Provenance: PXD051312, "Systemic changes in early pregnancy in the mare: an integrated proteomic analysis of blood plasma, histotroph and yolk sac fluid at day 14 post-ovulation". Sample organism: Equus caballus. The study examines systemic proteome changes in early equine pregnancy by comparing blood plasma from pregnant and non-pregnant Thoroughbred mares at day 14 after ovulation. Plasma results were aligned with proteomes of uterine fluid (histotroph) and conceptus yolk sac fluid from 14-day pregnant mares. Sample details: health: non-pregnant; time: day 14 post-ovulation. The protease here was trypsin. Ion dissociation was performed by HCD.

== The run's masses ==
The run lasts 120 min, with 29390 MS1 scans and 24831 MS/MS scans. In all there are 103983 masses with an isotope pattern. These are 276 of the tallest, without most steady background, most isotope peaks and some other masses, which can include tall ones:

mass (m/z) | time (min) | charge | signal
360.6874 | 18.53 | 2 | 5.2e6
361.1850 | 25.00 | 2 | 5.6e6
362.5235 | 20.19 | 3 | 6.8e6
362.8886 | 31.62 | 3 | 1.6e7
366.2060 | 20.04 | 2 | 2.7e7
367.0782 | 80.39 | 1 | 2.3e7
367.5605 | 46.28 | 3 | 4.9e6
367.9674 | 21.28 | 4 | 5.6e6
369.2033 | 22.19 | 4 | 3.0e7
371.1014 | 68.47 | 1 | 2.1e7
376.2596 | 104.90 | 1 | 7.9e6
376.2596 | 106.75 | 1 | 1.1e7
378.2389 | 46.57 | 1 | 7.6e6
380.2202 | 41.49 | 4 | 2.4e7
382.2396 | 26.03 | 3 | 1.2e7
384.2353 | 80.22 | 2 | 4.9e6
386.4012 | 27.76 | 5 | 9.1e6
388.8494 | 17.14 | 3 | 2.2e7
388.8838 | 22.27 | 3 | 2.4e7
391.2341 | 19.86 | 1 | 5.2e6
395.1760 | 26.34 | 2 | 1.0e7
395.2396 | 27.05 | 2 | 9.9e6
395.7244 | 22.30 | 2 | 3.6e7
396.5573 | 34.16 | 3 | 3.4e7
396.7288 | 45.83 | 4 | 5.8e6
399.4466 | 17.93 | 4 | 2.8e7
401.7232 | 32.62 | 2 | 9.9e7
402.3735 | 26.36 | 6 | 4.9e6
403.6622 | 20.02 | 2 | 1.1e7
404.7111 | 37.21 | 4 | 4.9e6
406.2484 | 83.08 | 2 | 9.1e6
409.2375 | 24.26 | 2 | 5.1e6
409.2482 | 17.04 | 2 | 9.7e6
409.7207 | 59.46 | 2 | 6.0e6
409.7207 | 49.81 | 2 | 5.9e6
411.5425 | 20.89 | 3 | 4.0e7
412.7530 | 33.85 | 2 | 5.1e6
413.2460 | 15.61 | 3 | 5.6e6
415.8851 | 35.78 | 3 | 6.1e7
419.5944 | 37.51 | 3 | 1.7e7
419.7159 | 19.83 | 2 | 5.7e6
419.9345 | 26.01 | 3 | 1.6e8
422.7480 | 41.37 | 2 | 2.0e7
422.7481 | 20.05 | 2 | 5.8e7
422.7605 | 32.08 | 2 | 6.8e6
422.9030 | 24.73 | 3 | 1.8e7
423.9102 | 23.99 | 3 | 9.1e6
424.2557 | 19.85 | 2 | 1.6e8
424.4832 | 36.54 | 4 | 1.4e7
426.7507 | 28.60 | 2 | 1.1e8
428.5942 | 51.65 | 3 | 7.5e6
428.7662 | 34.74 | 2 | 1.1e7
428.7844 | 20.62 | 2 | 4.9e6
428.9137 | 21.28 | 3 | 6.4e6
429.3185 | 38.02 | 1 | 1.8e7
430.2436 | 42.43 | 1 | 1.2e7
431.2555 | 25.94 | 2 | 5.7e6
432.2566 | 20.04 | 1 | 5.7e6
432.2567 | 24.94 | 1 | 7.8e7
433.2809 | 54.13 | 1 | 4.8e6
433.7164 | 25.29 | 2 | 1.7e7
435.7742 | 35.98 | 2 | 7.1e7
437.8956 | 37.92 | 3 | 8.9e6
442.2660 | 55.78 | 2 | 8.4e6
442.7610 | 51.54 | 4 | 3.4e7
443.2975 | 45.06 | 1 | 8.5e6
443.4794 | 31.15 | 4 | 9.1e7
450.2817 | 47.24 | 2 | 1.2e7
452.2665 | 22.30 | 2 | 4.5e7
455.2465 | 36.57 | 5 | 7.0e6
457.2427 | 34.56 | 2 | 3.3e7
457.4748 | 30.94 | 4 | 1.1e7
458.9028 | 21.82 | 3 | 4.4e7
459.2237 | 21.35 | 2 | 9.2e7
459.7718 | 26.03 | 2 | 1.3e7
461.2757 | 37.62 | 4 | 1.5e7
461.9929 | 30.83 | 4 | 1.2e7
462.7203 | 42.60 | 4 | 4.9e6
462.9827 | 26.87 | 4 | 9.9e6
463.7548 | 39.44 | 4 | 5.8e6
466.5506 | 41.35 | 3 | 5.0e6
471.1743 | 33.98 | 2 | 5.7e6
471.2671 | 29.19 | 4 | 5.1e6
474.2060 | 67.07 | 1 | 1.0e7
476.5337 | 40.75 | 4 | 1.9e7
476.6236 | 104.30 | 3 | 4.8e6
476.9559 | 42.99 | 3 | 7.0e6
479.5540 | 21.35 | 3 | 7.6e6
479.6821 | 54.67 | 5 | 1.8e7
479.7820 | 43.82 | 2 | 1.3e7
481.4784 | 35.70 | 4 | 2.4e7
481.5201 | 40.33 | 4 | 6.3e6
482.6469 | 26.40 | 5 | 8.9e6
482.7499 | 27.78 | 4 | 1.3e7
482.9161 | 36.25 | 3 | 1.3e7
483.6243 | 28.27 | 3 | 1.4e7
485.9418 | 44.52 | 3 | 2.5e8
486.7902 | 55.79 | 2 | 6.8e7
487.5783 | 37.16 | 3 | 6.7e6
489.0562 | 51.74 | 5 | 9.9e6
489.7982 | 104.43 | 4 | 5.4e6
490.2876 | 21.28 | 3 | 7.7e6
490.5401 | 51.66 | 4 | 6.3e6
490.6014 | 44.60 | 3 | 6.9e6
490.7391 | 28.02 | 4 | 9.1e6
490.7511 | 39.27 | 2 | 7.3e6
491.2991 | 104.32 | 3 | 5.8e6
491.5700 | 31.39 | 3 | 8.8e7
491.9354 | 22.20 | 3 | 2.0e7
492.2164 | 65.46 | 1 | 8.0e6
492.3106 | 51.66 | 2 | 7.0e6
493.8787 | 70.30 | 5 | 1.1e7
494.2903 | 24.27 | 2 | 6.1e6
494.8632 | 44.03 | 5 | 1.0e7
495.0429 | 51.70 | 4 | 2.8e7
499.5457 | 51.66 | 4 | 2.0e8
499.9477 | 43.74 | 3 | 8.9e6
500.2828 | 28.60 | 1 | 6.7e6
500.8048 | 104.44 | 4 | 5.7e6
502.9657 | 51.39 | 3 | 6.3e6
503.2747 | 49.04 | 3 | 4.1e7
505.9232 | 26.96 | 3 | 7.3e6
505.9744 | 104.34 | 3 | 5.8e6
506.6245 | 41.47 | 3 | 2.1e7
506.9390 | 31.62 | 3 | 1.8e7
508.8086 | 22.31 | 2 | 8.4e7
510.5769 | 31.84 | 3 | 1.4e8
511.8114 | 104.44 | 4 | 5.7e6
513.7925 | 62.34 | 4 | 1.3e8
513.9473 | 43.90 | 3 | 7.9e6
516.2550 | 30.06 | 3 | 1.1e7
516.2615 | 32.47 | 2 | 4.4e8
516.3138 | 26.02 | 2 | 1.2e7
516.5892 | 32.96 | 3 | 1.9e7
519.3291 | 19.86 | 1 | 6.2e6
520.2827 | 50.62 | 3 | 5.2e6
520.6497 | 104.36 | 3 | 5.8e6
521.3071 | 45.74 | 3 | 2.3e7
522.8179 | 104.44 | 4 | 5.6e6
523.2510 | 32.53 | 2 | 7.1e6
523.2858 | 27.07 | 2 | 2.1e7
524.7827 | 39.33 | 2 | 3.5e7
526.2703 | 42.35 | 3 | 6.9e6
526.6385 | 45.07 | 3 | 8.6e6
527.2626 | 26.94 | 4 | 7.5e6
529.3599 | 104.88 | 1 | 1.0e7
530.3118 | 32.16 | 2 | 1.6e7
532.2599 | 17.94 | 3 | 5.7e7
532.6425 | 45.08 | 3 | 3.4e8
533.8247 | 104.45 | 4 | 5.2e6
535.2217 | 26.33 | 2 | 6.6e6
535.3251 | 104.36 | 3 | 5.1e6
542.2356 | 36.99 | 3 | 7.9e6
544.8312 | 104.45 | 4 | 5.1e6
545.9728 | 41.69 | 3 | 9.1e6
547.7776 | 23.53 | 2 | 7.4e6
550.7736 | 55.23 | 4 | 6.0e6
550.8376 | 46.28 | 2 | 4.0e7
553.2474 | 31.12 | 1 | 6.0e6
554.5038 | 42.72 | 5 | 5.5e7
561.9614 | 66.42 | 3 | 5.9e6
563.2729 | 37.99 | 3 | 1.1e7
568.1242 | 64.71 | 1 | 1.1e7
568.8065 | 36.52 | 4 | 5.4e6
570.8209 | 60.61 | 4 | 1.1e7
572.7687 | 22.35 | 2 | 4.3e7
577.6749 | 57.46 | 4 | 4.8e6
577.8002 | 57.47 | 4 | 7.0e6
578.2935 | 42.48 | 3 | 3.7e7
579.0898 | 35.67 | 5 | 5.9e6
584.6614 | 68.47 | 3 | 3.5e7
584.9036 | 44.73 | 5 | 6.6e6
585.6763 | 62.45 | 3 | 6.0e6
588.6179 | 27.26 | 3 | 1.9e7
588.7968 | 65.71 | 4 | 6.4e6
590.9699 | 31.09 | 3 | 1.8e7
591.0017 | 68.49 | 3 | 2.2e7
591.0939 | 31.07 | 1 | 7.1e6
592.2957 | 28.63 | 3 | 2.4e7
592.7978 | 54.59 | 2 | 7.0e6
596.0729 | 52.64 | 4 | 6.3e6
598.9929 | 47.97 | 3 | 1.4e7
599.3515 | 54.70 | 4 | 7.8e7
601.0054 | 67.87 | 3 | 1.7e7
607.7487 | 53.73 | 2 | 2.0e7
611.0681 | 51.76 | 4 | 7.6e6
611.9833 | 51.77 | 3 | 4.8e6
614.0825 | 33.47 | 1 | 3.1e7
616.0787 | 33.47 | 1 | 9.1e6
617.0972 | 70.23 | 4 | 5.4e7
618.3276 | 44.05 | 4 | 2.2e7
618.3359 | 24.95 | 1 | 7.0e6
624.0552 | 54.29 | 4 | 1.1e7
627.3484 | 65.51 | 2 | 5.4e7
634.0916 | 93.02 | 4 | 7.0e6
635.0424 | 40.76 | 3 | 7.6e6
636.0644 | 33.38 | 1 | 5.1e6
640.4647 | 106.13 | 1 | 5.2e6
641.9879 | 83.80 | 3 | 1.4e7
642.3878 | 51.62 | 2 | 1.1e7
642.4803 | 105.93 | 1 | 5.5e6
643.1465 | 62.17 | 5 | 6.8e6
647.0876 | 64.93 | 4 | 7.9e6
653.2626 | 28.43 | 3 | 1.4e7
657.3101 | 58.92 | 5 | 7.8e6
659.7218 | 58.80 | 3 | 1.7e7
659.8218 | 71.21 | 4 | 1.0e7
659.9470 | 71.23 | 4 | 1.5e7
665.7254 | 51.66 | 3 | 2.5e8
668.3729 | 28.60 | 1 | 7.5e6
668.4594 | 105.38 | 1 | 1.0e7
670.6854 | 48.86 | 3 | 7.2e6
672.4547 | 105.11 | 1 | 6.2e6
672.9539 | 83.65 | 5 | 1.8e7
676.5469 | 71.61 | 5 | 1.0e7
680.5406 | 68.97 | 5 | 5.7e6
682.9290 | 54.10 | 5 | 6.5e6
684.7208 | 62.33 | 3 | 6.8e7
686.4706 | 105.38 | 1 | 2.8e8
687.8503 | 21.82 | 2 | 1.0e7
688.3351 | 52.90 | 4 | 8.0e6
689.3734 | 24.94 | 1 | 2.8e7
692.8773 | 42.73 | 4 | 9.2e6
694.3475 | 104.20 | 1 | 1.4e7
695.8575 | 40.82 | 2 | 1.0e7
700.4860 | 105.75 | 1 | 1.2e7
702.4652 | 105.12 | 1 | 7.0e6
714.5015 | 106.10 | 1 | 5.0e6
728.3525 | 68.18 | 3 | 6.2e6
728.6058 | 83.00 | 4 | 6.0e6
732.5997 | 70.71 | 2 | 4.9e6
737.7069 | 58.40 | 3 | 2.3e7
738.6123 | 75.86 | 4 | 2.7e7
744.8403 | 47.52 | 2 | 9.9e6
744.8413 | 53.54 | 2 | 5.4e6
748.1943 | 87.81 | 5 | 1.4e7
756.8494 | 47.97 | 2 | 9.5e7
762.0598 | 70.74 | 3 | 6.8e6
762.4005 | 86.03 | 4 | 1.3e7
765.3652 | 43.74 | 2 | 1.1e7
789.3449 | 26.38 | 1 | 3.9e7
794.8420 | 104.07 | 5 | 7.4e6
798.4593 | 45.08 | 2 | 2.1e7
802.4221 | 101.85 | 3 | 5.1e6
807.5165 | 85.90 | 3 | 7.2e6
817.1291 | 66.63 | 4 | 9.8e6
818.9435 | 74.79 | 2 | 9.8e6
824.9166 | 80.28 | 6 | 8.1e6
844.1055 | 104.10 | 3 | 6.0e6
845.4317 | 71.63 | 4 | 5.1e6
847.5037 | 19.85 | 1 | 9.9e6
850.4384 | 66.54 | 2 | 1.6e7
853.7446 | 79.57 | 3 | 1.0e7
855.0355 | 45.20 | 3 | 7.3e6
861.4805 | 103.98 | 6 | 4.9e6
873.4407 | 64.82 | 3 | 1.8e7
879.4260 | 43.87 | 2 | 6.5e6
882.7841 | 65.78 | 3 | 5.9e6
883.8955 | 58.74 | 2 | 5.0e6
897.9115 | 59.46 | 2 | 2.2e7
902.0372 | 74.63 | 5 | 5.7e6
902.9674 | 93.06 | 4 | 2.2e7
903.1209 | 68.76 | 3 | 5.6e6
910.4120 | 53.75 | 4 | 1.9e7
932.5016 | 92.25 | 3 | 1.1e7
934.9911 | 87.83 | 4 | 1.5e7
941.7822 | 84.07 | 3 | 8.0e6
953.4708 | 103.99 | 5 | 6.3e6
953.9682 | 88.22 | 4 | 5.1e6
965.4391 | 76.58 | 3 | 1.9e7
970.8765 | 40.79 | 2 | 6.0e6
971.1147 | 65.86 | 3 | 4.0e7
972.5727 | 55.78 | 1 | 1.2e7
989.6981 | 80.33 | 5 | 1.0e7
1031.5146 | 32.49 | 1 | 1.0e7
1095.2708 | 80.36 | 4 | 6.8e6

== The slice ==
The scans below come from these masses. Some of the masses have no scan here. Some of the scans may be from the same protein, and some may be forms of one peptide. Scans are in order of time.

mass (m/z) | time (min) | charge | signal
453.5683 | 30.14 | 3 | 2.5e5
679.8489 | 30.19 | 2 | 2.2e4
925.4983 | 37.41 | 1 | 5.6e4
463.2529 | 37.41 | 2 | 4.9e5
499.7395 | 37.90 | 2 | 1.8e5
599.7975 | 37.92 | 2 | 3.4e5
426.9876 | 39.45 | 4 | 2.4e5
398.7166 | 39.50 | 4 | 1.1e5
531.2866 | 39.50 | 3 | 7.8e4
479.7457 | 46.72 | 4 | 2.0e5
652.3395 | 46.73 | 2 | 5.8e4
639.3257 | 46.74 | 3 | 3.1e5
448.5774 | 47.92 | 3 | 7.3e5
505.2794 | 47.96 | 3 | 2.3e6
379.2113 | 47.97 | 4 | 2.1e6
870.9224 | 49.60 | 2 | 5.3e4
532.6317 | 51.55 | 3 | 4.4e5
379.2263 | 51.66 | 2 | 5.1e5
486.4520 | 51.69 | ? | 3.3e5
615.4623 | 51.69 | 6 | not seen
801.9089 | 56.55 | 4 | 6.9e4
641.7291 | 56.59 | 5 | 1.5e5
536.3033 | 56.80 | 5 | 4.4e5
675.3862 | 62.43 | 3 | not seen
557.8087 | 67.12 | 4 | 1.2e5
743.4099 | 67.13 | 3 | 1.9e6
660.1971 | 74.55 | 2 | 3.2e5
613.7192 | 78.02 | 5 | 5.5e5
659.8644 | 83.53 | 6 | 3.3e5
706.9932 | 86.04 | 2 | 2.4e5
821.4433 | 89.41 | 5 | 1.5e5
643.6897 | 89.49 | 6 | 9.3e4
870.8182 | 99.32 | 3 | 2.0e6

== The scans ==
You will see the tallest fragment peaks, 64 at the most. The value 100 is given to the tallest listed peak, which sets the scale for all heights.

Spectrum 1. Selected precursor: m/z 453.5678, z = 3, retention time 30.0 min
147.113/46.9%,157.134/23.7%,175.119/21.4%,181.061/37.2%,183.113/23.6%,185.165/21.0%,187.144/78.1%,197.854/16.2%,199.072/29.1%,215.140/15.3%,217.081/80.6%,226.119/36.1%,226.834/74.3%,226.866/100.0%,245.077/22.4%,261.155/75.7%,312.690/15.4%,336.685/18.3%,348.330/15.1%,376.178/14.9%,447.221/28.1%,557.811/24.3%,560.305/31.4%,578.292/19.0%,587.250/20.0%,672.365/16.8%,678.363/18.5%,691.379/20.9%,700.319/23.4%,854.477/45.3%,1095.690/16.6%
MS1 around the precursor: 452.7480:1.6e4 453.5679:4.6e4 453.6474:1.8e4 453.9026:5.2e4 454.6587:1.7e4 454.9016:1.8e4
Best candidate: DEGERIVLADNK (99%)
From: Joining chain of multimeric IgA and IgM (A0A9L0RV55)
Fragment ions: y1 = 147.113 | y2 = 261.155 | y3 = 376.178 | y4 = 447.221 | y5 = 560.305 | y10^2+ = 557.811 | b2 = 245.077 | b5 = 587.250 | b6 = 700.319 | a2 = 217.081

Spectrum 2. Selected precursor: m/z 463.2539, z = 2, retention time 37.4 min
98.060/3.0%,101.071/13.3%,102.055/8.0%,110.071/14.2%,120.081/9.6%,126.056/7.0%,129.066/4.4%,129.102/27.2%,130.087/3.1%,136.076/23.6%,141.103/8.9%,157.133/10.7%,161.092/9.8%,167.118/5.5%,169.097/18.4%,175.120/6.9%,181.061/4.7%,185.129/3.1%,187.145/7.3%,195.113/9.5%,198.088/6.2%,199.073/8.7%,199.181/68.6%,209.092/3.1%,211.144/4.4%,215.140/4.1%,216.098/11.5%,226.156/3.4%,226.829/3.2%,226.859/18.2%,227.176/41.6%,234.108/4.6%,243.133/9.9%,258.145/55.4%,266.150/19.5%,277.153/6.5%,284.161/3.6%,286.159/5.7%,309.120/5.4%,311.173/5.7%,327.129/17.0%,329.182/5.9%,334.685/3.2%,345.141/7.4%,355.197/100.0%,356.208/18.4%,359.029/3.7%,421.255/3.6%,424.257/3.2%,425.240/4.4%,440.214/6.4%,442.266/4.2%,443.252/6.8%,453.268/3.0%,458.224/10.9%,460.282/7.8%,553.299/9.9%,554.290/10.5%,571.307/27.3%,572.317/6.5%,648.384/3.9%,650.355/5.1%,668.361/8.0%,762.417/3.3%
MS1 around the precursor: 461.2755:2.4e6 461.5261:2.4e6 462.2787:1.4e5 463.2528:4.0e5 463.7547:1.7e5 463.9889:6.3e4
Best candidate: LLESQPPAA (98%)
From: Multifunctional fusion protein (LOC100630489, F6RMK1)
Fragment ions: y2 = 161.092 | y3 = 258.145 | y4 = 355.197 | b2 = 227.176 | b4 = 443.252 | b5 = 571.307 | b6 = 668.361 | b4-H2O = 425.240 | b5-H2O = 553.299 | b6-H2O = 650.355 | a2 = 199.181 | int(PA-CO) = 141.103 | int(PP-CO) = 167.118 | int(PA) = 169.097 | int(PP) = 195.113 | int(SQ-H2O) = 198.088 | int(LE-CO) = 215.140 | int(SQ) = 216.098 | int(LE) = 243.133 | int(PPA) = 266.150 | int(ESQ-H2O) = 327.129 | int(ESQ) = 345.141 | int(LESQ) = 458.224 | Imm-Q = 101.071 | Imm-E = 102.055

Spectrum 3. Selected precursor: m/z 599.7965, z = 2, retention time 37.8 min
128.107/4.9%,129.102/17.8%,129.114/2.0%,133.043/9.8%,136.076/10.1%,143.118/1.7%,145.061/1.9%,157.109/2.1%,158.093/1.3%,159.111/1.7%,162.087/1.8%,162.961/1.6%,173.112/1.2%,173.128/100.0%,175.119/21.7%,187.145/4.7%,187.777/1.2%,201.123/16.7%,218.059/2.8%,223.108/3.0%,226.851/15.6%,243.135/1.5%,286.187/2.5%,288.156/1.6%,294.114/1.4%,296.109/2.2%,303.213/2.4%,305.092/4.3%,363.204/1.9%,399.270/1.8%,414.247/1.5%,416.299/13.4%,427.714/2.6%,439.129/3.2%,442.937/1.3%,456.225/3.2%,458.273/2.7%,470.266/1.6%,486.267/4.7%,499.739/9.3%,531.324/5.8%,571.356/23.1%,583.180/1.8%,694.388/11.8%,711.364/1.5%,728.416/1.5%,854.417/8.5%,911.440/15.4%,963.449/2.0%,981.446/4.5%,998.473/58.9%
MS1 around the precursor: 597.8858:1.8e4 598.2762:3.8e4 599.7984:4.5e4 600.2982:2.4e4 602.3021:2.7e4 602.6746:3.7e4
Best candidate: SISGC(+57.02)YDLKR (99%)
From: Serpin family A member 1 (SERPINA1, A0A5F5PRE7)
Fragment ions: y1 = 175.119 | y2 = 303.213 | y3 = 416.299 | y4 = 531.324 | y5 = 694.388 | y6 = 854.417 | y6^2+ = 427.714 | y7 = 911.440 | y7^2+ = 456.225 | y8 = 998.473 | y8^2+ = 499.739 | b2 = 201.123 | b3 = 288.156 | y1-H2O = 157.109 | y1-NH3 = 158.093 | y2-NH3 = 286.187 | y3-NH3 = 399.270 | y8-NH3 = 981.446 | a2 = 173.128 | int(SG) = 145.061 | int(GC(+57.02)) = 218.059 | int(SGC(+57.02)) = 305.092 | int(C(+57.02)YD) = 439.129 | Imm-R = 129.114 | Imm-C(cam) = 133.043 | Imm-Y = 136.076

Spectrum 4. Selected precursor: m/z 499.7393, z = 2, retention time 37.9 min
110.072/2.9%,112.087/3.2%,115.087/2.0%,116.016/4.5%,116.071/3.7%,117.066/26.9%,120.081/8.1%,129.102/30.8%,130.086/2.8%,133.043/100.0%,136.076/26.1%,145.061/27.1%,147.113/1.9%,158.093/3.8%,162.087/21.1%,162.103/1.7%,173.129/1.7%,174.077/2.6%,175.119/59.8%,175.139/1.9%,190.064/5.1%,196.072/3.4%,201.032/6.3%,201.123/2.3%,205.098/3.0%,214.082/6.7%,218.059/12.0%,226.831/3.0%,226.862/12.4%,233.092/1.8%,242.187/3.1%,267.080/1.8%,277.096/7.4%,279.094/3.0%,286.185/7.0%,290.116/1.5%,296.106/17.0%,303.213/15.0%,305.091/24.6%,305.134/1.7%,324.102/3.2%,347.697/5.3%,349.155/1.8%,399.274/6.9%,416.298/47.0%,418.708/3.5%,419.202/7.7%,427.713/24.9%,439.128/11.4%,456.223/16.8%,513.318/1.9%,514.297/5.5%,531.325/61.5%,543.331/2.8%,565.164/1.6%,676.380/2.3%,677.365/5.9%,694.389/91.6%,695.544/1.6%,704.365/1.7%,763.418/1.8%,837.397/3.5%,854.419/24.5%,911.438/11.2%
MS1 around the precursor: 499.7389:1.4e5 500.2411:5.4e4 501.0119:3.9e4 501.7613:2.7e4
Compared with scan 3, this peptide measures about 200.11 Da lighter. The two peak together, so the shorter may have broken off the longer in the ion source. The peaks in common include scan 3's y2, y3, y4, y5, y6, y6^2+, y7 and y7^2+.
Best candidate: SGC(+57.02)YDLKR (99%)
From: Serpin family A member 1 (SERPINA1, A0A5F5PRE7)
Fragment ions: y1 = 175.119 | y2 = 303.213 | y3 = 416.298 | y4 = 531.325 | y5 = 694.389 | y5^2+ = 347.697 | y6 = 854.419 | y6^2+ = 427.713 | y7 = 911.438 | y7^2+ = 456.223 | b2 = 145.061 | b3 = 305.091 | y1-NH3 = 158.093 | y2-NH3 = 286.185 | y3-NH3 = 399.274 | y4-H2O = 513.318 | y4-NH3 = 514.297 | y5-H2O = 676.380 | y5-NH3 = 677.365 | y6-NH3 = 837.397 | y6-H2O^2+ = 418.708 | y6-NH3^2+ = 419.202 | a2 = 117.066 | a3 = 277.096 | int(GC(+57.02)-CO) = 190.064 | int(GC(+57.02)) = 218.059 | int(LK) = 242.187 | int(C(+57.02)Y-CO) = 296.106 | int(C(+57.02)Y) = 324.102 | int(C(+57.02)YD) = 439.128 | Imm-R-NH3 = 112.087 | Imm-C(cam) = 133.043 | Imm-Y = 136.076

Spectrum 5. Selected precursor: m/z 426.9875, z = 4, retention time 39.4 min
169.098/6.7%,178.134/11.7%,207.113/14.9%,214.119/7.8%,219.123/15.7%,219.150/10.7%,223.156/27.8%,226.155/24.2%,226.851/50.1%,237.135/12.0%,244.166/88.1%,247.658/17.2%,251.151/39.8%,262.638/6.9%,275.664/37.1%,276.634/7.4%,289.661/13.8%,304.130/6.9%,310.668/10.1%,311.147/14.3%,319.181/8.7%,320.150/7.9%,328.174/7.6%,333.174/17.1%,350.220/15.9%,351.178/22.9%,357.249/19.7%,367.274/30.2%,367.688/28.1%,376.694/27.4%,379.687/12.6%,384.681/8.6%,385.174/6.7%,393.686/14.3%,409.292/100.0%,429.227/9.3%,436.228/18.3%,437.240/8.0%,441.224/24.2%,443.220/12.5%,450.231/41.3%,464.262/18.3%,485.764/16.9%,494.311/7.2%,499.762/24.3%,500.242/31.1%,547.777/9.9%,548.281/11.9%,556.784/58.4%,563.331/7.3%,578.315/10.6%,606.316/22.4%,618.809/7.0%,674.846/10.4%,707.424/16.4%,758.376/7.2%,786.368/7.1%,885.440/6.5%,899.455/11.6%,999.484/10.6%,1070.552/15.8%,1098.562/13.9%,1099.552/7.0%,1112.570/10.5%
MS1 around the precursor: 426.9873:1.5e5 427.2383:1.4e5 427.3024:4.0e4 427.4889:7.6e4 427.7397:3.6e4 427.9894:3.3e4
Best candidate: LGNRHSSFVNVHLPK (99%)
From: Serpin family A member 1 (SERPINA1, A0A5F5PRE7)
Fragment ions: y2 = 244.166 | y3 = 357.249 | y4 = 494.311 | y4^2+ = 247.658 | y6 = 707.424 | b5 = 578.315 | b5^2+ = 289.661 | b6^2+ = 333.174 | b7^2+ = 376.694 | b8 = 899.455 | b8^2+ = 450.231 | b9^2+ = 499.762 | b10 = 1112.570 | b10^2+ = 556.784 | b11^2+ = 606.316 | b12^2+ = 674.846 | y2-H2O = 226.155 | b7-H2O^2+ = 367.688 | b8-H2O^2+ = 441.224 | b10-H2O^2+ = 547.777 | int(GNR) = 328.174 | int(VHL) = 350.220 | int(NVH) = 351.178 | int(NVHL) = 464.262 | b10-H2O^2+ iso1 = 548.281

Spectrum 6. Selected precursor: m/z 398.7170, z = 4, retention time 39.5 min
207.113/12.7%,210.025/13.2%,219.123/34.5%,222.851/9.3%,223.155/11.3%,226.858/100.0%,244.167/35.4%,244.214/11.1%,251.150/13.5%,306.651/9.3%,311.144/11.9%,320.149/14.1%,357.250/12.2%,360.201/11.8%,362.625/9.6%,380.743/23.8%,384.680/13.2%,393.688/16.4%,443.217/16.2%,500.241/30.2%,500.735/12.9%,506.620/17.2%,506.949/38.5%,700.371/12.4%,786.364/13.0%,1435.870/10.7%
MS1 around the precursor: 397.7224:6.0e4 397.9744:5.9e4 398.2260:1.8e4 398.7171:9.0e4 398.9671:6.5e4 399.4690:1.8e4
Against scan 5, this peptide measures about 113.08 Da lighter. Shared peaks include that scan's y2 and y3. Shifted by that mass, divided by the ion's charge: scan 5's b7^2+ to 320.149 (b6^2+ here), b8 to 786.364 (b7 here), b8^2+ to 393.688 (b7^2+ here), b9^2+ to 443.217 (b8^2+ here), b10^2+ to 500.241 (b9^2+ here).
Best candidate: GNRHSSFVNVHLPK (90%)
From: Serpin family A member 1 (SERPINA1, A0A5F5PRE7)
Fragment ions: y2 = 244.167 | y3 = 357.250 | b6^2+ = 320.149 | b7 = 786.364 | b7^2+ = 393.688 | b8^2+ = 443.217 | b9^2+ = 500.241 | b3-NH3 = 311.144 | b7-H2O^2+ = 384.680

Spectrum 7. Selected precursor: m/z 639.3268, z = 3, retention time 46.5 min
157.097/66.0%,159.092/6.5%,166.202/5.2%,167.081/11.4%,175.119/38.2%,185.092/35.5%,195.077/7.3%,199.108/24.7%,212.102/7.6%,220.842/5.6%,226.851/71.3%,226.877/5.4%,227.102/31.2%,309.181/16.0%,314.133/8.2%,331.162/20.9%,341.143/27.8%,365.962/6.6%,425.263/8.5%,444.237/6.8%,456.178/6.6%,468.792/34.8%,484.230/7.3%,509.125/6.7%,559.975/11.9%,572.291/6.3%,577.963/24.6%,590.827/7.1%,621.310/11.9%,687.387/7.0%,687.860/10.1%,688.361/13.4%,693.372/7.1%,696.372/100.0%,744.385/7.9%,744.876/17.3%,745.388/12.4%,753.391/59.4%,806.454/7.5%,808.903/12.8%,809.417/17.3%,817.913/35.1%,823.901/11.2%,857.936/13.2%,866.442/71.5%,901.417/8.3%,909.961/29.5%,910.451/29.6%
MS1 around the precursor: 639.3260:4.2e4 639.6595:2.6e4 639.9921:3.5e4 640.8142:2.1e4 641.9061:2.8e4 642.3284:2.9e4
Best candidate: PSPENPNEDILERHIR (99%)
From: Joining chain of multimeric IgA and IgM (A0A9L0RV55)
Fragment ions: y1 = 175.119 | y3 = 425.263 | y7^2+ = 468.792 | y9^2+ = 590.827 | y11^2+ = 696.372 | y12^2+ = 753.391 | y13^2+ = 817.913 | y14^2+ = 866.442 | y14^3+ = 577.963 | y15^2+ = 909.961 | b2 = 185.092 | y5-NH3 = 693.372 | y6-NH3 = 806.454 | y11-NH3^2+ = 687.860 | y12-H2O^2+ = 744.385 | y12-NH3^2+ = 744.876 | y13-H2O^2+ = 808.903 | y13-NH3^2+ = 809.417 | y14-NH3^2+ = 857.936 | b2-H2O = 167.081 | a2 = 157.097 | int(PE-CO) = 199.108 | int(NP) = 212.102 | int(PE) = 227.102 | int(SPE) = 314.133 | int(PEN) = 341.143 | y11-NH3^2+ iso1 = 688.361

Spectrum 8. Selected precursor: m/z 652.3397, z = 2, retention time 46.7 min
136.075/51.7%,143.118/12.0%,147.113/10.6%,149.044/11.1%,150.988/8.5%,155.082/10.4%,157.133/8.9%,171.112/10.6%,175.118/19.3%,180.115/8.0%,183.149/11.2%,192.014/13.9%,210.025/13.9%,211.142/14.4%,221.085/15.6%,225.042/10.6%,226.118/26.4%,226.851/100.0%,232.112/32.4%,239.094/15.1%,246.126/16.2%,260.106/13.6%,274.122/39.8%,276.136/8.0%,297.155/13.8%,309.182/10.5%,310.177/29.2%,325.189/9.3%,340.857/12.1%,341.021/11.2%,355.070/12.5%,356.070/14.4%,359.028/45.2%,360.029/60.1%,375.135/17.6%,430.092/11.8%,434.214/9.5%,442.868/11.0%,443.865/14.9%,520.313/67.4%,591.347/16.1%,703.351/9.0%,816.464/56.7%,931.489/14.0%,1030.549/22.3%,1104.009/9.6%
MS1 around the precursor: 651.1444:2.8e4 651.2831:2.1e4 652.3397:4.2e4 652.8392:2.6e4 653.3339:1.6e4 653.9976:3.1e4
Best candidate: IC(+57.02)VDPQAPLYK (99%)
From: Multifunctional fusion protein (LOC100630489, F6RMK1)
Fragment ions: y1 = 147.113 | y2 = 310.177 | y4 = 520.313 | y5 = 591.347 | y7 = 816.464 | y8 = 931.489 | y9 = 1030.549 | b2 = 274.122 | a2 = 246.126 | int(PQA) = 297.155 | int(C(+57.02)VD) = 375.135 | Imm-Y = 136.075

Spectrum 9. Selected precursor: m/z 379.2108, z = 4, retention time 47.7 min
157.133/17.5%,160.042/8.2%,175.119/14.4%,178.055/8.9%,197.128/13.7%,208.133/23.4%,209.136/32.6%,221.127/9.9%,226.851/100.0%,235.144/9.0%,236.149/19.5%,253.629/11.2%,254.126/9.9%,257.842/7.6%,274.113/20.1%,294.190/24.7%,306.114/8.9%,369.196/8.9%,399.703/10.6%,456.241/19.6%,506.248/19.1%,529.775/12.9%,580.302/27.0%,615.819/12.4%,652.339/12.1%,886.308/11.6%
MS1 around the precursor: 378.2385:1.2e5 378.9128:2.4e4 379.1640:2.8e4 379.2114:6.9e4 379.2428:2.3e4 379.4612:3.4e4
Best candidate: GILATFLENRHSR (99%)
From: Serpin family A member 1 (SERPINA1, A0A5F5PRE7)
Fragment ions: y1 = 175.119 | y6^2+ = 399.703 | y7^2+ = 456.241 | y8^2+ = 529.775 | y9^2+ = 580.302 | y10^2+ = 615.819

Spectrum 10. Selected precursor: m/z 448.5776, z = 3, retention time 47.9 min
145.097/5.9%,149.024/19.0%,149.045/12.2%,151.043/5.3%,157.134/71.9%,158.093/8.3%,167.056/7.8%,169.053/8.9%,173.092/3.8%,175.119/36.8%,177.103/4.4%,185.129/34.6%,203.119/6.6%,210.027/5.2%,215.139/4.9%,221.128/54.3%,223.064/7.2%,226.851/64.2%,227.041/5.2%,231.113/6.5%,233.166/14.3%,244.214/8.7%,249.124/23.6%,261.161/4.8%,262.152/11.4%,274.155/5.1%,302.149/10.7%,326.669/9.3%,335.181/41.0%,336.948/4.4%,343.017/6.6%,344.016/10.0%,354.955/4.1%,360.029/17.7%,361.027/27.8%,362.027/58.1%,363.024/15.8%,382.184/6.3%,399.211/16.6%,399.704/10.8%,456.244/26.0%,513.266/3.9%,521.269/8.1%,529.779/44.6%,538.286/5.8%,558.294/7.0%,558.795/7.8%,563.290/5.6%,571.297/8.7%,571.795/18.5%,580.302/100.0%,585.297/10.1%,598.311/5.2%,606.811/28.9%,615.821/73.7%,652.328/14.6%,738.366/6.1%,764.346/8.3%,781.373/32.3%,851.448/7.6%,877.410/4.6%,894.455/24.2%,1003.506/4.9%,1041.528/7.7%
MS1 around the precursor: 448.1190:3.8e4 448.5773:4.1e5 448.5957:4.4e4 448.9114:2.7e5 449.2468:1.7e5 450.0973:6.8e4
Relative to scan 9, the neutral mass is about 170.10 Da lighter. Shared peaks include scan 9's y1, y6^2+, y7^2+, y8^2+, y9^2+ and y10^2+.
Best candidate: LATFLENRHSR (99%)
From: Serpin family A member 1 (SERPINA1, A0A5F5PRE7)
Fragment ions: y1 = 175.119 | y2 = 262.152 | y3 = 399.211 | y5^2+ = 335.181 | y6^2+ = 399.704 | y7^2+ = 456.244 | y8^2+ = 529.779 | y9^2+ = 580.302 | y10^2+ = 615.821 | b2 = 185.129 | y1-NH3 = 158.093 | y3-NH3 = 382.184 | y4-NH3 = 538.286 | y5-NH3 = 652.328 | y5-NH3^2+ = 326.669 | y6-NH3 = 781.373 | y7-NH3 = 894.455 | y8-NH3 = 1041.528 | y8-NH3^2+ = 521.269 | y9-H2O^2+ = 571.297 | y9-NH3^2+ = 571.795 | y10-H2O^2+ = 606.811 | a2 = 157.134 | int(AT-CO) = 145.097 | int(AT) = 173.092 | int(TF-CO) = 221.128 | int(TF-H2O) = 231.113 | int(FL-CO) = 233.166 | int(TF) = 249.124 | int(FL) = 261.161

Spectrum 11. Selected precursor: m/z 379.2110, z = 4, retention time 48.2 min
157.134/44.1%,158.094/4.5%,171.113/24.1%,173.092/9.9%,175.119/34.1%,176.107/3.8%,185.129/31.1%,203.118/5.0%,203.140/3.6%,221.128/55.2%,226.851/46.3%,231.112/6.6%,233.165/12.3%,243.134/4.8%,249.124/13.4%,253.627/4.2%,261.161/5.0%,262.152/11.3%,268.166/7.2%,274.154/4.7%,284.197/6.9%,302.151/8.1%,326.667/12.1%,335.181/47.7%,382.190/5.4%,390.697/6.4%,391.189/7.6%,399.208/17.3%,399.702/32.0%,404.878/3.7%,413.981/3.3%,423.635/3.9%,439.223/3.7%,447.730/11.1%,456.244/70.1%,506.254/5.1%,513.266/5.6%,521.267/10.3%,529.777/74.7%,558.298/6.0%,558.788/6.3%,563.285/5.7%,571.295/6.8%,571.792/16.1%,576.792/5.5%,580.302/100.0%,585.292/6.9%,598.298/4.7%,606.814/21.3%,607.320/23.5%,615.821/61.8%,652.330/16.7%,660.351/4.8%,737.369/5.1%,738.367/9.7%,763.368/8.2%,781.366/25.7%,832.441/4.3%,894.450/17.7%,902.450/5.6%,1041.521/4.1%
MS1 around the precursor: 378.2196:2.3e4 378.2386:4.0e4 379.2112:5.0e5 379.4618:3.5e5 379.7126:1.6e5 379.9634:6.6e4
Same precursor as scan 9. Recurring here: scan 9's y1, y6^2+, y7^2+, y8^2+, y9^2+ and y10^2+.
Best candidate: GILATFLENRHSR (99%)
From: Serpin family A member 1 (SERPINA1, A0A5F5PRE7)
Fragment ions: y1 = 175.119 | y2 = 262.152 | y3 = 399.208 | y5^2+ = 335.181 | y6^2+ = 399.702 | y7^2+ = 456.244 | y8^2+ = 529.777 | y9^2+ = 580.302 | y10^2+ = 615.821 | b2 = 171.113 | b3 = 284.197 | y1-NH3 = 158.094 | y5-NH3 = 652.330 | y5-NH3^2+ = 326.667 | y6-NH3 = 781.366 | y6-H2O^2+ = 390.697 | y6-NH3^2+ = 391.189 | y7-NH3 = 894.450 | y7-NH3^2+ = 447.730 | y8-NH3 = 1041.521 | y8-NH3^2+ = 521.267 | y9-H2O^2+ = 571.295 | y9-NH3^2+ = 571.792 | y10-H2O^2+ = 606.814 | int(LA-CO) = 157.134 | int(AT) = 173.092 | int(LA) = 185.129 | int(TF-CO) = 221.128 | int(TF-H2O) = 231.112 | int(FL-CO) = 233.165 | int(LE) = 243.134 | int(TF) = 249.124 | int(FL) = 261.161 | y10-H2O^2+ iso1 = 607.320

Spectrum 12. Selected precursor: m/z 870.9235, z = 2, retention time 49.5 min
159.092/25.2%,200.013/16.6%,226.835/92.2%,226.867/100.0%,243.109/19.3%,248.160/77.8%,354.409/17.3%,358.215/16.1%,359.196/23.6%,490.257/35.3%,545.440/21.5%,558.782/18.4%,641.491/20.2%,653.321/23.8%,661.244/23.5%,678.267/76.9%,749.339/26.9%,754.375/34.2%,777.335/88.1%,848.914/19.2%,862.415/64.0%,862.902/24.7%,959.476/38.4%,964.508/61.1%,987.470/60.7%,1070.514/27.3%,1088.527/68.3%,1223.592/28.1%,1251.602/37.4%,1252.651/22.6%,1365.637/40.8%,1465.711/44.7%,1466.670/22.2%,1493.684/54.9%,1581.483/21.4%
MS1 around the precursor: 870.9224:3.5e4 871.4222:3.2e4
Best candidate: C(+57.02)YTN(-17.03)RVPLTYGGQTK (70%)
From: Joining chain of multimeric IgA and IgM (A0A9L0RV55), if the peptide is right
Fragment ions: y2 = 248.160 | y5 = 490.257 | y6 = 653.321 | y7 = 754.375 | y9 = 964.508 | b5 = 678.267 | b6 = 777.335 | b8 = 987.470 | b9 = 1088.527 | b10 = 1251.602 | b12 = 1365.637 | b13 = 1493.684 | y3-H2O = 358.215 | y3-NH3 = 359.196 | b5-NH3 = 661.244 | b9-H2O = 1070.514 | a6 = 749.339 | a8 = 959.476 | a10 = 1223.592 | precursor-NH3^2+ = 862.415 | int(GGQ) = 243.109

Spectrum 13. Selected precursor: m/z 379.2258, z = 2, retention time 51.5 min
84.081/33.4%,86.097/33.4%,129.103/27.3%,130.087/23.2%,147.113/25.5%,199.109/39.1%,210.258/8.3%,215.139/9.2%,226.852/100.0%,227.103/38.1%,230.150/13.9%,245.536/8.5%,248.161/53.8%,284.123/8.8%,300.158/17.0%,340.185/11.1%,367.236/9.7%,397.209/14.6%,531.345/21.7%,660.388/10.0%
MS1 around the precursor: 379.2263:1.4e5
Best candidate: PELGITK (99%)
From: Serpin family A member 1 (SERPINA1, A0A5F5PRE7)
Fragment ions: y1 = 147.113 | y2 = 248.161 | y5 = 531.345 | y6 = 660.388 | b2 = 227.103 | b3 = 340.185 | b4 = 397.209 | y1-H2O = 129.103 | y1-NH3 = 130.087 | y2-H2O = 230.150 | a2 = 199.109 | int(IT) = 215.139 | int(ELG) = 300.158 | Imm-K-NH3 = 84.081 | Imm-L/I = 86.097

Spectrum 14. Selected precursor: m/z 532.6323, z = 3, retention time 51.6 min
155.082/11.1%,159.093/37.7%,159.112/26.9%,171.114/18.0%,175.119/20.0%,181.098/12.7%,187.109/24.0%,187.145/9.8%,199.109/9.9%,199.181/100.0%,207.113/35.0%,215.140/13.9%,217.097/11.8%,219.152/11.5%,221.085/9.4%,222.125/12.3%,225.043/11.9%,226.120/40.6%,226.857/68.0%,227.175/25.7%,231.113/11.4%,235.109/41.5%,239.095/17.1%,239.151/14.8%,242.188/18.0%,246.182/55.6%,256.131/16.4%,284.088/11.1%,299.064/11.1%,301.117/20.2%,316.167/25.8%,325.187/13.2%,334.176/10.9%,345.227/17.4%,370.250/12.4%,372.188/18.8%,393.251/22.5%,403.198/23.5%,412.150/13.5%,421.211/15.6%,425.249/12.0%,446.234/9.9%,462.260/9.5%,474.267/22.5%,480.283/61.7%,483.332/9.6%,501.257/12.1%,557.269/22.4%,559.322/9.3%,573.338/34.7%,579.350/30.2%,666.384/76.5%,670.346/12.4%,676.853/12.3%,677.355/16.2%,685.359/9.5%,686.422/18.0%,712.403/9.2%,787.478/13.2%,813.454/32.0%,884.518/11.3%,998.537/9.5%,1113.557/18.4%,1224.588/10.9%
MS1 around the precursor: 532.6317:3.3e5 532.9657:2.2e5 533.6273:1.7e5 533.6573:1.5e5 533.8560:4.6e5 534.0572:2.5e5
Best candidate: LLKQN(+0.98)GQFSVSFVK (98%)
From: Alpha-2-HS-glycoprotein (AHSG, A0A5F5Q0V8)
Fragment ions: y2 = 246.182 | y3 = 393.251 | y4 = 480.283 | y5 = 579.350 | y6 = 666.384 | y7 = 813.454 | y9 = 998.537 | y10 = 1113.557 | y12^2+ = 685.359 | b2 = 227.175 | b4 = 483.332 | y6-NH3^2+ = 325.187 | y8-H2O^2+ = 462.260 | y11-NH3 = 1224.588 | y12-NH3^2+ = 676.853 | a2 = 199.181 | int(QN(+0.98)G) = 301.117 | int(FSV-H2O) = 316.167 | int(FSV) = 334.176 | int(KQN(+0.98)) = 372.188 | int(FSVS) = 421.211 | y12-NH3^2+ iso1 = 677.355

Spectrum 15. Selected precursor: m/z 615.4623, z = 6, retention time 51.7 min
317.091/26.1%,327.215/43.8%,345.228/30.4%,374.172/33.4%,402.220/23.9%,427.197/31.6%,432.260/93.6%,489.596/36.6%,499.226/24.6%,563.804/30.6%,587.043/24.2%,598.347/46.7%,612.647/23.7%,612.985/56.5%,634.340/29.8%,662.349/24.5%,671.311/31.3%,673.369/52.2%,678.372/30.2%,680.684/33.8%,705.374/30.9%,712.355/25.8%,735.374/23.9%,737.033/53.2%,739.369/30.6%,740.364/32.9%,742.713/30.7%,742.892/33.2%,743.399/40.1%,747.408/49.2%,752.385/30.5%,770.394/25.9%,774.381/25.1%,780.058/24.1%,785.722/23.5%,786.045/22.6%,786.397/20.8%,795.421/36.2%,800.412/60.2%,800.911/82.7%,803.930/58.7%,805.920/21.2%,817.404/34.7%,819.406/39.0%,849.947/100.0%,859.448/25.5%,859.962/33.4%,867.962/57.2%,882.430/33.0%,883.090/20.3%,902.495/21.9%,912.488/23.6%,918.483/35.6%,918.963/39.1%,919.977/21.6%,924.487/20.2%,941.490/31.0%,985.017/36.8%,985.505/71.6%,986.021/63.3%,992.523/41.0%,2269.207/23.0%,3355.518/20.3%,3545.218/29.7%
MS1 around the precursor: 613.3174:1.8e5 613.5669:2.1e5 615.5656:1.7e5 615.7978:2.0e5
Best candidate: WEKPFEPESTTEQDFHVDEKTTVRVPMMHR at M+1 (90%)
From: Serpin family A member 1 (SERPINA1, A0A5F5PRE7)
Fragment ions: y5 = 671.311 | y6 = 770.394 | y9^2+ = 563.804 | y11^2+ = 678.372 | y12^2+ = 742.892 | y13^2+ = 800.412 | y14^2+ = 849.947 | y15^2+ = 918.483 | y15^3+ = 612.647 | y18^3+ = 742.713 | y19^3+ = 785.722 | y20^3+ = 819.406 | b6 = 817.404 | b3-NH3 = 427.197 | int(PFE) = 374.172 | y15^3+ iso1 = 612.985 | y12^2+ iso1 = 743.399 | y13^2+ iso1 = 800.911

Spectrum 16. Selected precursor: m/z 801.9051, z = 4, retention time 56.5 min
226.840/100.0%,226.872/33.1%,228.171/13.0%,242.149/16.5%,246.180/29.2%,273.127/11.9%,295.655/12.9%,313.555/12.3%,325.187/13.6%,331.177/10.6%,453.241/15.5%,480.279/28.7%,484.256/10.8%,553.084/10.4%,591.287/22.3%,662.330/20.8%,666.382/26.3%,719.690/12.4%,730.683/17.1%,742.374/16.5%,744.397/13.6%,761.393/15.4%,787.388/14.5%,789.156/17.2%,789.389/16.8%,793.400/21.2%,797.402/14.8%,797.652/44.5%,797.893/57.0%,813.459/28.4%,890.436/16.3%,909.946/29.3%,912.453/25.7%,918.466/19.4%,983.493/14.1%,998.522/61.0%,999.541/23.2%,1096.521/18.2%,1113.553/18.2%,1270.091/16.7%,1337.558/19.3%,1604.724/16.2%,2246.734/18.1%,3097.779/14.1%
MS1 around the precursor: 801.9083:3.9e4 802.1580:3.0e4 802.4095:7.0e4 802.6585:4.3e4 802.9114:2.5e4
Compared with scan 14, this peptide measures about 1608.72 Da heavier. Shared peaks include that scan's y2, y4, y6, y7, y9 and y10.
Best candidate: QLTQHAVEGDC(+57.02)DVRLLKQN(+0.98)GQFSVSFVK (90%)
From: Alpha-2-HS-glycoprotein (AHSG, A0A5F5Q0V8)
Fragment ions: y2 = 246.180 | y4 = 480.279 | y6 = 666.382 | y7 = 813.459 | y9 = 998.522 | y10 = 1113.553 | b2 = 242.149 | b16^2+ = 918.466 | y2-H2O = 228.171 | y10-NH3 = 1096.521 | b3-H2O = 325.187 | b4-H2O = 453.241 | b5-NH3 = 591.287 | b5-H2O^2+ = 295.655 | b6-NH3 = 662.330 | b6-H2O^2+ = 331.177 | b7-NH3 = 761.393 | b8-NH3 = 890.436 | b12-NH3 = 1337.558 | b16-NH3^2+ = 909.946 | precursor-H2O^4+ = 797.402 | precursor-NH3^4+ = 797.652

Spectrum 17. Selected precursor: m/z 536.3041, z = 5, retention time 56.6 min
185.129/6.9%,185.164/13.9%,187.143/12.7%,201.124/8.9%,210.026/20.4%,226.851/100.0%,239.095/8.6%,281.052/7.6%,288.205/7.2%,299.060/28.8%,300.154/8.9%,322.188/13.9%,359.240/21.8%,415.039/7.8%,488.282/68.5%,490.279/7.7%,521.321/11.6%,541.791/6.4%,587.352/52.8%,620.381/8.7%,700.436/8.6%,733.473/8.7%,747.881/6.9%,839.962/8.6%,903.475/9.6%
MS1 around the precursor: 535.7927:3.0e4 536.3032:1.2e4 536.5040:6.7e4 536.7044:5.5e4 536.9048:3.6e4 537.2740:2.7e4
Best candidate: ALHKAVLTIDEKGTEAAGATIVEAIR (90%)
From: a variant or close relative of Serpin family A member 1 (SERPINA1, A0A5F5PRE7)
Fragment ions: y2 = 288.205 | y3 = 359.240 | y4 = 488.282 | y5 = 587.352 | y6 = 700.436 | b2 = 185.129 | b3 = 322.188 | b5 = 521.321 | b7 = 733.473 | int(VEA) = 300.154

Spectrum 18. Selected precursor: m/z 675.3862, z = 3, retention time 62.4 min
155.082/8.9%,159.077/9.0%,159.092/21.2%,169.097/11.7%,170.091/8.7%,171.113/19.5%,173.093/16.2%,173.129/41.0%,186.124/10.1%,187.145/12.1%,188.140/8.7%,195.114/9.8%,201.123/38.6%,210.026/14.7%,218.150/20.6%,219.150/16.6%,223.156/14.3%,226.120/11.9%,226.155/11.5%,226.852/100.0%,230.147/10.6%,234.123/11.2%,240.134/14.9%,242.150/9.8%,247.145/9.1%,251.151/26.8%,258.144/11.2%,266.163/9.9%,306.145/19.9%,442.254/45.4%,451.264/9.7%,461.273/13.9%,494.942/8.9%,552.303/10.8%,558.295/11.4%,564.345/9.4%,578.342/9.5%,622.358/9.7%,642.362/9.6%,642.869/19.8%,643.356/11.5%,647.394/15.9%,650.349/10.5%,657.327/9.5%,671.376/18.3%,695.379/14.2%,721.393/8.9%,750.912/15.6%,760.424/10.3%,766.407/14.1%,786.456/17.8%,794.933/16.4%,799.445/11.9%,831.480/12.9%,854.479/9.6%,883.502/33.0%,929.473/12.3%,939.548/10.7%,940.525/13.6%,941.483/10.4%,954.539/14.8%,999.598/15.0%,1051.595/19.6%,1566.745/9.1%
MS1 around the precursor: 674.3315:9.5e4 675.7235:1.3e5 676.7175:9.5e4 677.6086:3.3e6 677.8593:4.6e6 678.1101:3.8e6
Best candidate: no confident match

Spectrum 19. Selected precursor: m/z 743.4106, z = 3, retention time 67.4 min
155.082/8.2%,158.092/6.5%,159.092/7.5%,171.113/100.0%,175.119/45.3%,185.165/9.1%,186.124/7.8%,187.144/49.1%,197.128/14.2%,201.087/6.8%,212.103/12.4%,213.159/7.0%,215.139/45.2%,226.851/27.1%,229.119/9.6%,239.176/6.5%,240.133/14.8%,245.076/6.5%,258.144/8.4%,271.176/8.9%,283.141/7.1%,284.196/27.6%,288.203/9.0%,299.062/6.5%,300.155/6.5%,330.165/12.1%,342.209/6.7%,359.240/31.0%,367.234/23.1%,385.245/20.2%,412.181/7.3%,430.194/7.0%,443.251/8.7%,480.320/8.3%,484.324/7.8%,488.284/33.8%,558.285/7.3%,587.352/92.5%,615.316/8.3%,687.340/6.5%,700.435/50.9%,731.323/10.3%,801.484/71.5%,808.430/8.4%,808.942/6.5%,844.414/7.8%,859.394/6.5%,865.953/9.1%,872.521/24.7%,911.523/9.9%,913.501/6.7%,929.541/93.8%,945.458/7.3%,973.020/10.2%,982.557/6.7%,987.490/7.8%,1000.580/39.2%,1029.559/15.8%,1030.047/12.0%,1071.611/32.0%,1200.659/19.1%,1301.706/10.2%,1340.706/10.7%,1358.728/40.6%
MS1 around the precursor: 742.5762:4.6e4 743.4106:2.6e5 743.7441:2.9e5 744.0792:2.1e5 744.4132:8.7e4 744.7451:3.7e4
Against scan 17, the neutral mass is about 449.27 Da lighter. Shared peaks include scan 17's y2, y3, y4, y5 and y6. Shifted by that mass: that scan's b7 to 284.196 (b3 here).
Best candidate: AVLTIDEKGTEAAGATIVEAIR (99%)
From: a variant or close relative of Serpin family A member 1 (SERPINA1, A0A5F5PRE7)
Fragment ions: y1 = 175.119 | y2 = 288.203 | y3 = 359.240 | y4 = 488.284 | y5 = 587.352 | y6 = 700.435 | y7 = 801.484 | y8 = 872.521 | y9 = 929.541 | y10 = 1000.580 | y11 = 1071.611 | y12 = 1200.659 | y13 = 1301.706 | y14 = 1358.728 | y16^2+ = 808.430 | y17^2+ = 865.953 | y19^2+ = 973.020 | y20^2+ = 1029.559 | b2 = 171.113 | b3 = 284.196 | b4 = 385.245 | y1-NH3 = 158.092 | y2-NH3 = 271.176 | y9-H2O = 911.523 | y14-H2O = 1340.706 | b4-H2O = 367.234 | b5-H2O = 480.320 | int(VL-CO) = 185.165 | int(KG) = 186.124 | int(LT-CO) = 187.144 | int(LT-H2O) = 197.128 | int(EA) = 201.087 | int(VL) = 213.159 | int(LT) = 215.139 | int(ID) = 229.119 | int(EK-H2O) = 240.133 | int(DE) = 245.076 | int(EK) = 258.144 | int(VEA) = 300.155 | int(TID) = 330.165 | int(DEKG) = 430.194 | int(LTID) = 443.251

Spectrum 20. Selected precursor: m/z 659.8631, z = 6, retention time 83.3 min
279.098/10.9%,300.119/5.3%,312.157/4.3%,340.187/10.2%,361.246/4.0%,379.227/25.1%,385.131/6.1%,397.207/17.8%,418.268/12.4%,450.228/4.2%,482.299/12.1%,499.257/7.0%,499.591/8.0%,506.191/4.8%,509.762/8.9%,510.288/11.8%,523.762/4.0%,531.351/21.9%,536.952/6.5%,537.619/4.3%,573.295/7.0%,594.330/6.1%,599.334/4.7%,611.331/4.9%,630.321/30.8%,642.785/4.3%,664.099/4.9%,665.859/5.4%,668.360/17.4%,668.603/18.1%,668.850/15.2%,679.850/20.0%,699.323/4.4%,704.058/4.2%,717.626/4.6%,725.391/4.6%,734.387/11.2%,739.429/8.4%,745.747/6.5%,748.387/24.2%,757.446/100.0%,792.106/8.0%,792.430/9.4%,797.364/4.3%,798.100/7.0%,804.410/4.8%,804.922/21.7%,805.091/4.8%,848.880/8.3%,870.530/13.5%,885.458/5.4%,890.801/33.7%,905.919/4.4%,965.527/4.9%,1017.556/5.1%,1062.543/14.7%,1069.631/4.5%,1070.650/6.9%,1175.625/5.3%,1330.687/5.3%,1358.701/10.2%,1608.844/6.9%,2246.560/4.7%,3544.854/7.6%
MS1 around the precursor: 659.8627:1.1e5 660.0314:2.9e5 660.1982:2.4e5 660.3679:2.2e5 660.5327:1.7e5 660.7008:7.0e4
Best candidate: FLGNRHSSFVNVHLPKLSISGTYDLTSILPELGITK (90%)
From: Serpin family A member 1 (SERPINA1, A0A5F5PRE7)
Fragment ions: y3 = 361.246 | y4 = 418.268 | y5 = 531.351 | y7 = 757.446 | y7^2+ = 379.227 | y8 = 870.530 | y10 = 1070.650 | b6 = 725.391 | b8^2+ = 450.228 | b9^2+ = 523.762 | b10^2+ = 573.295 | b11^2+ = 630.321 | b12 = 1358.701 | b12^2+ = 679.850 | b13^2+ = 748.387 | b13^3+ = 499.257 | b14 = 1608.844 | b14^2+ = 804.922 | b14^3+ = 536.952 | b18^2+ = 1017.556 | b22^3+ = 798.100 | b24^3+ = 890.801 | y7-H2O = 739.429 | b17-NH3^2+ = 965.527 | int(YD) = 279.098 | int(LPE) = 340.187 | int(PELG) = 397.207 | b13^3+ iso1 = 499.591

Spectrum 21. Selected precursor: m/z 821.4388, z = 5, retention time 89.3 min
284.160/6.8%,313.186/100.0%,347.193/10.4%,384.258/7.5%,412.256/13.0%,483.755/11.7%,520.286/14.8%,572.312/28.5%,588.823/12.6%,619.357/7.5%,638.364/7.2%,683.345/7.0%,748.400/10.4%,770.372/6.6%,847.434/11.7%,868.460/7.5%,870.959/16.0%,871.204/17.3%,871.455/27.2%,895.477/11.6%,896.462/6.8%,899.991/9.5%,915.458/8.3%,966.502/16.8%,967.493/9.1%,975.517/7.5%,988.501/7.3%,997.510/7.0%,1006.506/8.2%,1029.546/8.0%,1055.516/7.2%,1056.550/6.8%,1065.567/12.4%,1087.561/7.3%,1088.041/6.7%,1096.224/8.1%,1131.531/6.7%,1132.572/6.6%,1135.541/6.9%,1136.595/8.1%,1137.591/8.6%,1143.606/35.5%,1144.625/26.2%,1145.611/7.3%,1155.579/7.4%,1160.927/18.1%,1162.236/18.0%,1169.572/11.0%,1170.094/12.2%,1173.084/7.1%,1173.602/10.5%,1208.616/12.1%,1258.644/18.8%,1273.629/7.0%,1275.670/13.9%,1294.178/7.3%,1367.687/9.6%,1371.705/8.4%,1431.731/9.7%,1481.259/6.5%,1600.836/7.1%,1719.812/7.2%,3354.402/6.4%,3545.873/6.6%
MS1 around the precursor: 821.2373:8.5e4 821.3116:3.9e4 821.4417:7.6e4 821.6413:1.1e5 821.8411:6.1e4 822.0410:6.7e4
Best candidate: AQLVPLPVSVHVEFAVAATDC(+57.02)VAKEVIDPAKC(+57.02)NLLAEK at M+1 (90%)
From: Alpha-2-HS-glycoprotein (AHSG, A0A5F5Q0V8)
Fragment ions: y3 = 347.193 | y7 = 847.434 | y8 = 975.517 | y10 = 1143.606 | y10^2+ = 572.312 | y11 = 1258.644 | y16^2+ = 899.991 | y18^2+ = 1029.546 | y20^2+ = 1137.591 | y21^2+ = 1173.084 | y22^2+ = 1208.616 | y26^2+ = 1431.731 | y27^2+ = 1481.259 | y32^3+ = 1160.927 | b3 = 313.186 | b4 = 412.256 | a4 = 384.258 | int(PVS) = 284.160 | int(PVSVH) = 520.286 | int(PVSVHV) = 619.357

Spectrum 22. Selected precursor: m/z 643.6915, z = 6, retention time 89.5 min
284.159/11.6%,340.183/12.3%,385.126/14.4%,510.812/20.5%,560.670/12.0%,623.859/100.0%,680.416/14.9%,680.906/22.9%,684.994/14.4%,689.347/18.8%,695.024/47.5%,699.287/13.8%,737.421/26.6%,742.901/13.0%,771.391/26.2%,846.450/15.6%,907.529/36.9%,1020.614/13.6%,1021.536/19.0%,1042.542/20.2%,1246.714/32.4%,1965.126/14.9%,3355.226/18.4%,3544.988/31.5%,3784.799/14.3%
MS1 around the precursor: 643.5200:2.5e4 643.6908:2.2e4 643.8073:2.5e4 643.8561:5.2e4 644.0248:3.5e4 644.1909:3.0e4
Best candidate: HSSFVNVHLPKLSISGTYDLTSILPELGITKVFSR at M+1 (90%)
From: Serpin family A member 1 (SERPINA1, A0A5F5PRE7)
Fragment ions: y6 = 737.421 | y8 = 907.529 | y9 = 1020.614 | y9^2+ = 510.812 | y11 = 1246.714 | y11^2+ = 623.859 | y12^2+ = 680.416 | y32 = 3544.988 | b7 = 771.391 | b9 = 1021.536 | b19^3+ = 695.024 | int(LPE) = 340.183

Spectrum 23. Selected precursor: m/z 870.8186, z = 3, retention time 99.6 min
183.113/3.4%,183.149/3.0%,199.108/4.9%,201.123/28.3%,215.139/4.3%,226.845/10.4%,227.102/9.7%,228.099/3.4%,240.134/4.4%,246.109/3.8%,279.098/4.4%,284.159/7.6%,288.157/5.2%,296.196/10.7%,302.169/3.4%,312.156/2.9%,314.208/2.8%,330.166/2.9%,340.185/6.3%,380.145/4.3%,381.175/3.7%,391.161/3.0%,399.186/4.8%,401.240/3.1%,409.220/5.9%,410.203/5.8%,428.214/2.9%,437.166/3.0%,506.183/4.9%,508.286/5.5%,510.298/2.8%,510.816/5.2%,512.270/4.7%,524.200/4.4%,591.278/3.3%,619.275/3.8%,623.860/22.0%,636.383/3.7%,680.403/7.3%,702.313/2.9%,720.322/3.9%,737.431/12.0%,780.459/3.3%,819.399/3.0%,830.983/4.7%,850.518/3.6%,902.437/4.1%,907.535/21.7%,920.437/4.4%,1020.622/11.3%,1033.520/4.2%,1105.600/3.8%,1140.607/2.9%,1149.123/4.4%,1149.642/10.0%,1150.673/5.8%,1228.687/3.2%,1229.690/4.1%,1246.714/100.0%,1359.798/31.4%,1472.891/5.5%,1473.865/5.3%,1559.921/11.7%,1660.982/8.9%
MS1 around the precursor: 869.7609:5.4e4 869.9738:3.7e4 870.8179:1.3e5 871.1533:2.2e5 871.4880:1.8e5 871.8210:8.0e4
Best candidate: LSISGTYDLTSILPELGITKVFSR (99%)
From: Serpin family A member 1 (SERPINA1, A0A5F5PRE7)
Fragment ions: y3 = 409.220 | y4 = 508.286 | y5 = 636.383 | y6 = 737.431 | y7 = 850.518 | y8 = 907.535 | y9 = 1020.622 | y9^2+ = 510.816 | y11 = 1246.714 | y11^2+ = 623.860 | y12 = 1359.798 | y12^2+ = 680.403 | y13 = 1472.891 | y14 = 1559.921 | y14^2+ = 780.459 | y15 = 1660.982 | y15^2+ = 830.983 | y20^2+ = 1105.600 | y21^2+ = 1149.123 | b2 = 201.123 | b3 = 314.208 | b4 = 401.240 | y11-NH3 = 1229.690 | y21-NH3^2+ = 1140.607 | b2-H2O = 183.113 | b3-H2O = 296.196 | b10-H2O = 1033.520 | int(PE-CO) = 199.108 | int(LT) = 215.139 | int(PE) = 227.102 | int(SGT-H2O) = 228.099 | int(SGT) = 246.109 | int(YD) = 279.098 | int(LTS-H2O) = 284.159 | int(SIS) = 288.157 | int(LTS) = 302.169 | int(DLT-H2O) = 312.156 | int(DLT) = 330.166 | int(LPE) = 340.185 | int(TYD) = 380.145 | int(GTYD) = 437.166

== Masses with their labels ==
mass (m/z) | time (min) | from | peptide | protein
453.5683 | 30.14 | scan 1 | DEGERIVLADNK | Joining chain of multimeric IgA and IgM (A0A9L0RV55)
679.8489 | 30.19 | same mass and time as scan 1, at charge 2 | DEGERIVLADNK | Joining chain of multimeric IgA and IgM (A0A9L0RV55)
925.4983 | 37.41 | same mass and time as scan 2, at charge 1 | LLESQPPAA | Multifunctional fusion protein (F6RMK1)
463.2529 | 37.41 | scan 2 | LLESQPPAA | Multifunctional fusion protein (F6RMK1)
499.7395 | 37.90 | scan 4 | SGC(+57.02)YDLKR | SERPINA1
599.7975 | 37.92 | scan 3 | SISGC(+57.02)YDLKR | SERPINA1
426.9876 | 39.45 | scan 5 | LGNRHSSFVNVHLPK | SERPINA1
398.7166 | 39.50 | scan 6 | GNRHSSFVNVHLPK | SERPINA1
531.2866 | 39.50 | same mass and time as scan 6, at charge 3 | GNRHSSFVNVHLPK | SERPINA1
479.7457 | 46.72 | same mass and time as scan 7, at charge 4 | PSPENPNEDILERHIR | Joining chain of multimeric IgA and IgM (A0A9L0RV55)
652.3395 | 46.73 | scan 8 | IC(+57.02)VDPQAPLYK | Multifunctional fusion protein (F6RMK1)
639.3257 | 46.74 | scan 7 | PSPENPNEDILERHIR | Joining chain of multimeric IgA and IgM (A0A9L0RV55)
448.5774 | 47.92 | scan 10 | LATFLENRHSR | SERPINA1
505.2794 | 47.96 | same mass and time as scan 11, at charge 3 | GILATFLENRHSR | SERPINA1
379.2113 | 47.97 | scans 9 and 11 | GILATFLENRHSR | SERPINA1
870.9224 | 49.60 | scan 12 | C(+57.02)YTN(-17.03)RVPLTYGGQTK (uncertain) | Joining chain of multimeric IgA and IgM (A0A9L0RV55), if the peptide is right
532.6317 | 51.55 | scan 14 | LLKQN(+0.98)GQFSVSFVK | AHSG
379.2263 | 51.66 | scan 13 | PELGITK | SERPINA1
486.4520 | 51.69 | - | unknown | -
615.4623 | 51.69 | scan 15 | WEKPFEPESTTEQDFHVDEKTTVRVPMMHR at M+1 | SERPINA1
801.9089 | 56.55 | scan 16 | QLTQHAVEGDC(+57.02)DVRLLKQN(+0.98)GQFSVSFVK | AHSG
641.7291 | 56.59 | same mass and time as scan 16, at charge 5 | QLTQHAVEGDC(+57.02)DVRLLKQN(+0.98)GQFSVSFVK | AHSG
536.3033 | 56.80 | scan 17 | ALHKAVLTIDEKGTEAAGATIVEAIR | a variant or close relative of SERPINA1
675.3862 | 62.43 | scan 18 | unknown | -
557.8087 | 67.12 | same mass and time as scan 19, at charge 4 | AVLTIDEKGTEAAGATIVEAIR | a variant or close relative of SERPINA1
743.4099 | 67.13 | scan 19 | AVLTIDEKGTEAAGATIVEAIR | a variant or close relative of SERPINA1
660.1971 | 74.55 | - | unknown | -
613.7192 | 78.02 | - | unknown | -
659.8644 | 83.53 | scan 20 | FLGNRHSSFVNVHLPKLSISGTYDLTSILPELGITK | SERPINA1
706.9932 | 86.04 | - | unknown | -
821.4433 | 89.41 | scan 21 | AQLVPLPVSVHVEFAVAATDC(+57.02)VAKEVIDPAKC(+57.02)NLLAEK at M+1 | AHSG
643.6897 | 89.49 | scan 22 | HSSFVNVHLPKLSISGTYDLTSILPELGITKVFSR at M+1 | SERPINA1
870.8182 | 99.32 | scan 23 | LSISGTYDLTSILPELGITKVFSR | SERPINA1

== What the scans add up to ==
- Scans 1 and 7: 2 peptides of Joining chain of multimeric IgA and IgM (A0A9L0RV55). These scans cover residues 217-228 and 240-255 of its 351 residues. Scan 12 may belong here too.
- Scans 2 and 8: 2 peptides of Multifunctional fusion protein (LOC100630489, F6RMK1). These scans cover residues 87-97 and 103-111 of its 111 residues.
- Scans 3, 4, 5, 6, 9, 10, 11, 13, 15, 17, 19, 20, 22 and 23: 13 peptides of Serpin family A member 1 (SERPINA1, A0A5F5PRE7) or of its close relatives.
- Scans 14, 16 and 21: 3 peptides of Alpha-2-HS-glycoprotein (AHSG, A0A5F5Q0V8). These scans cover residues 103-130 and 187-224 of its 363 residues.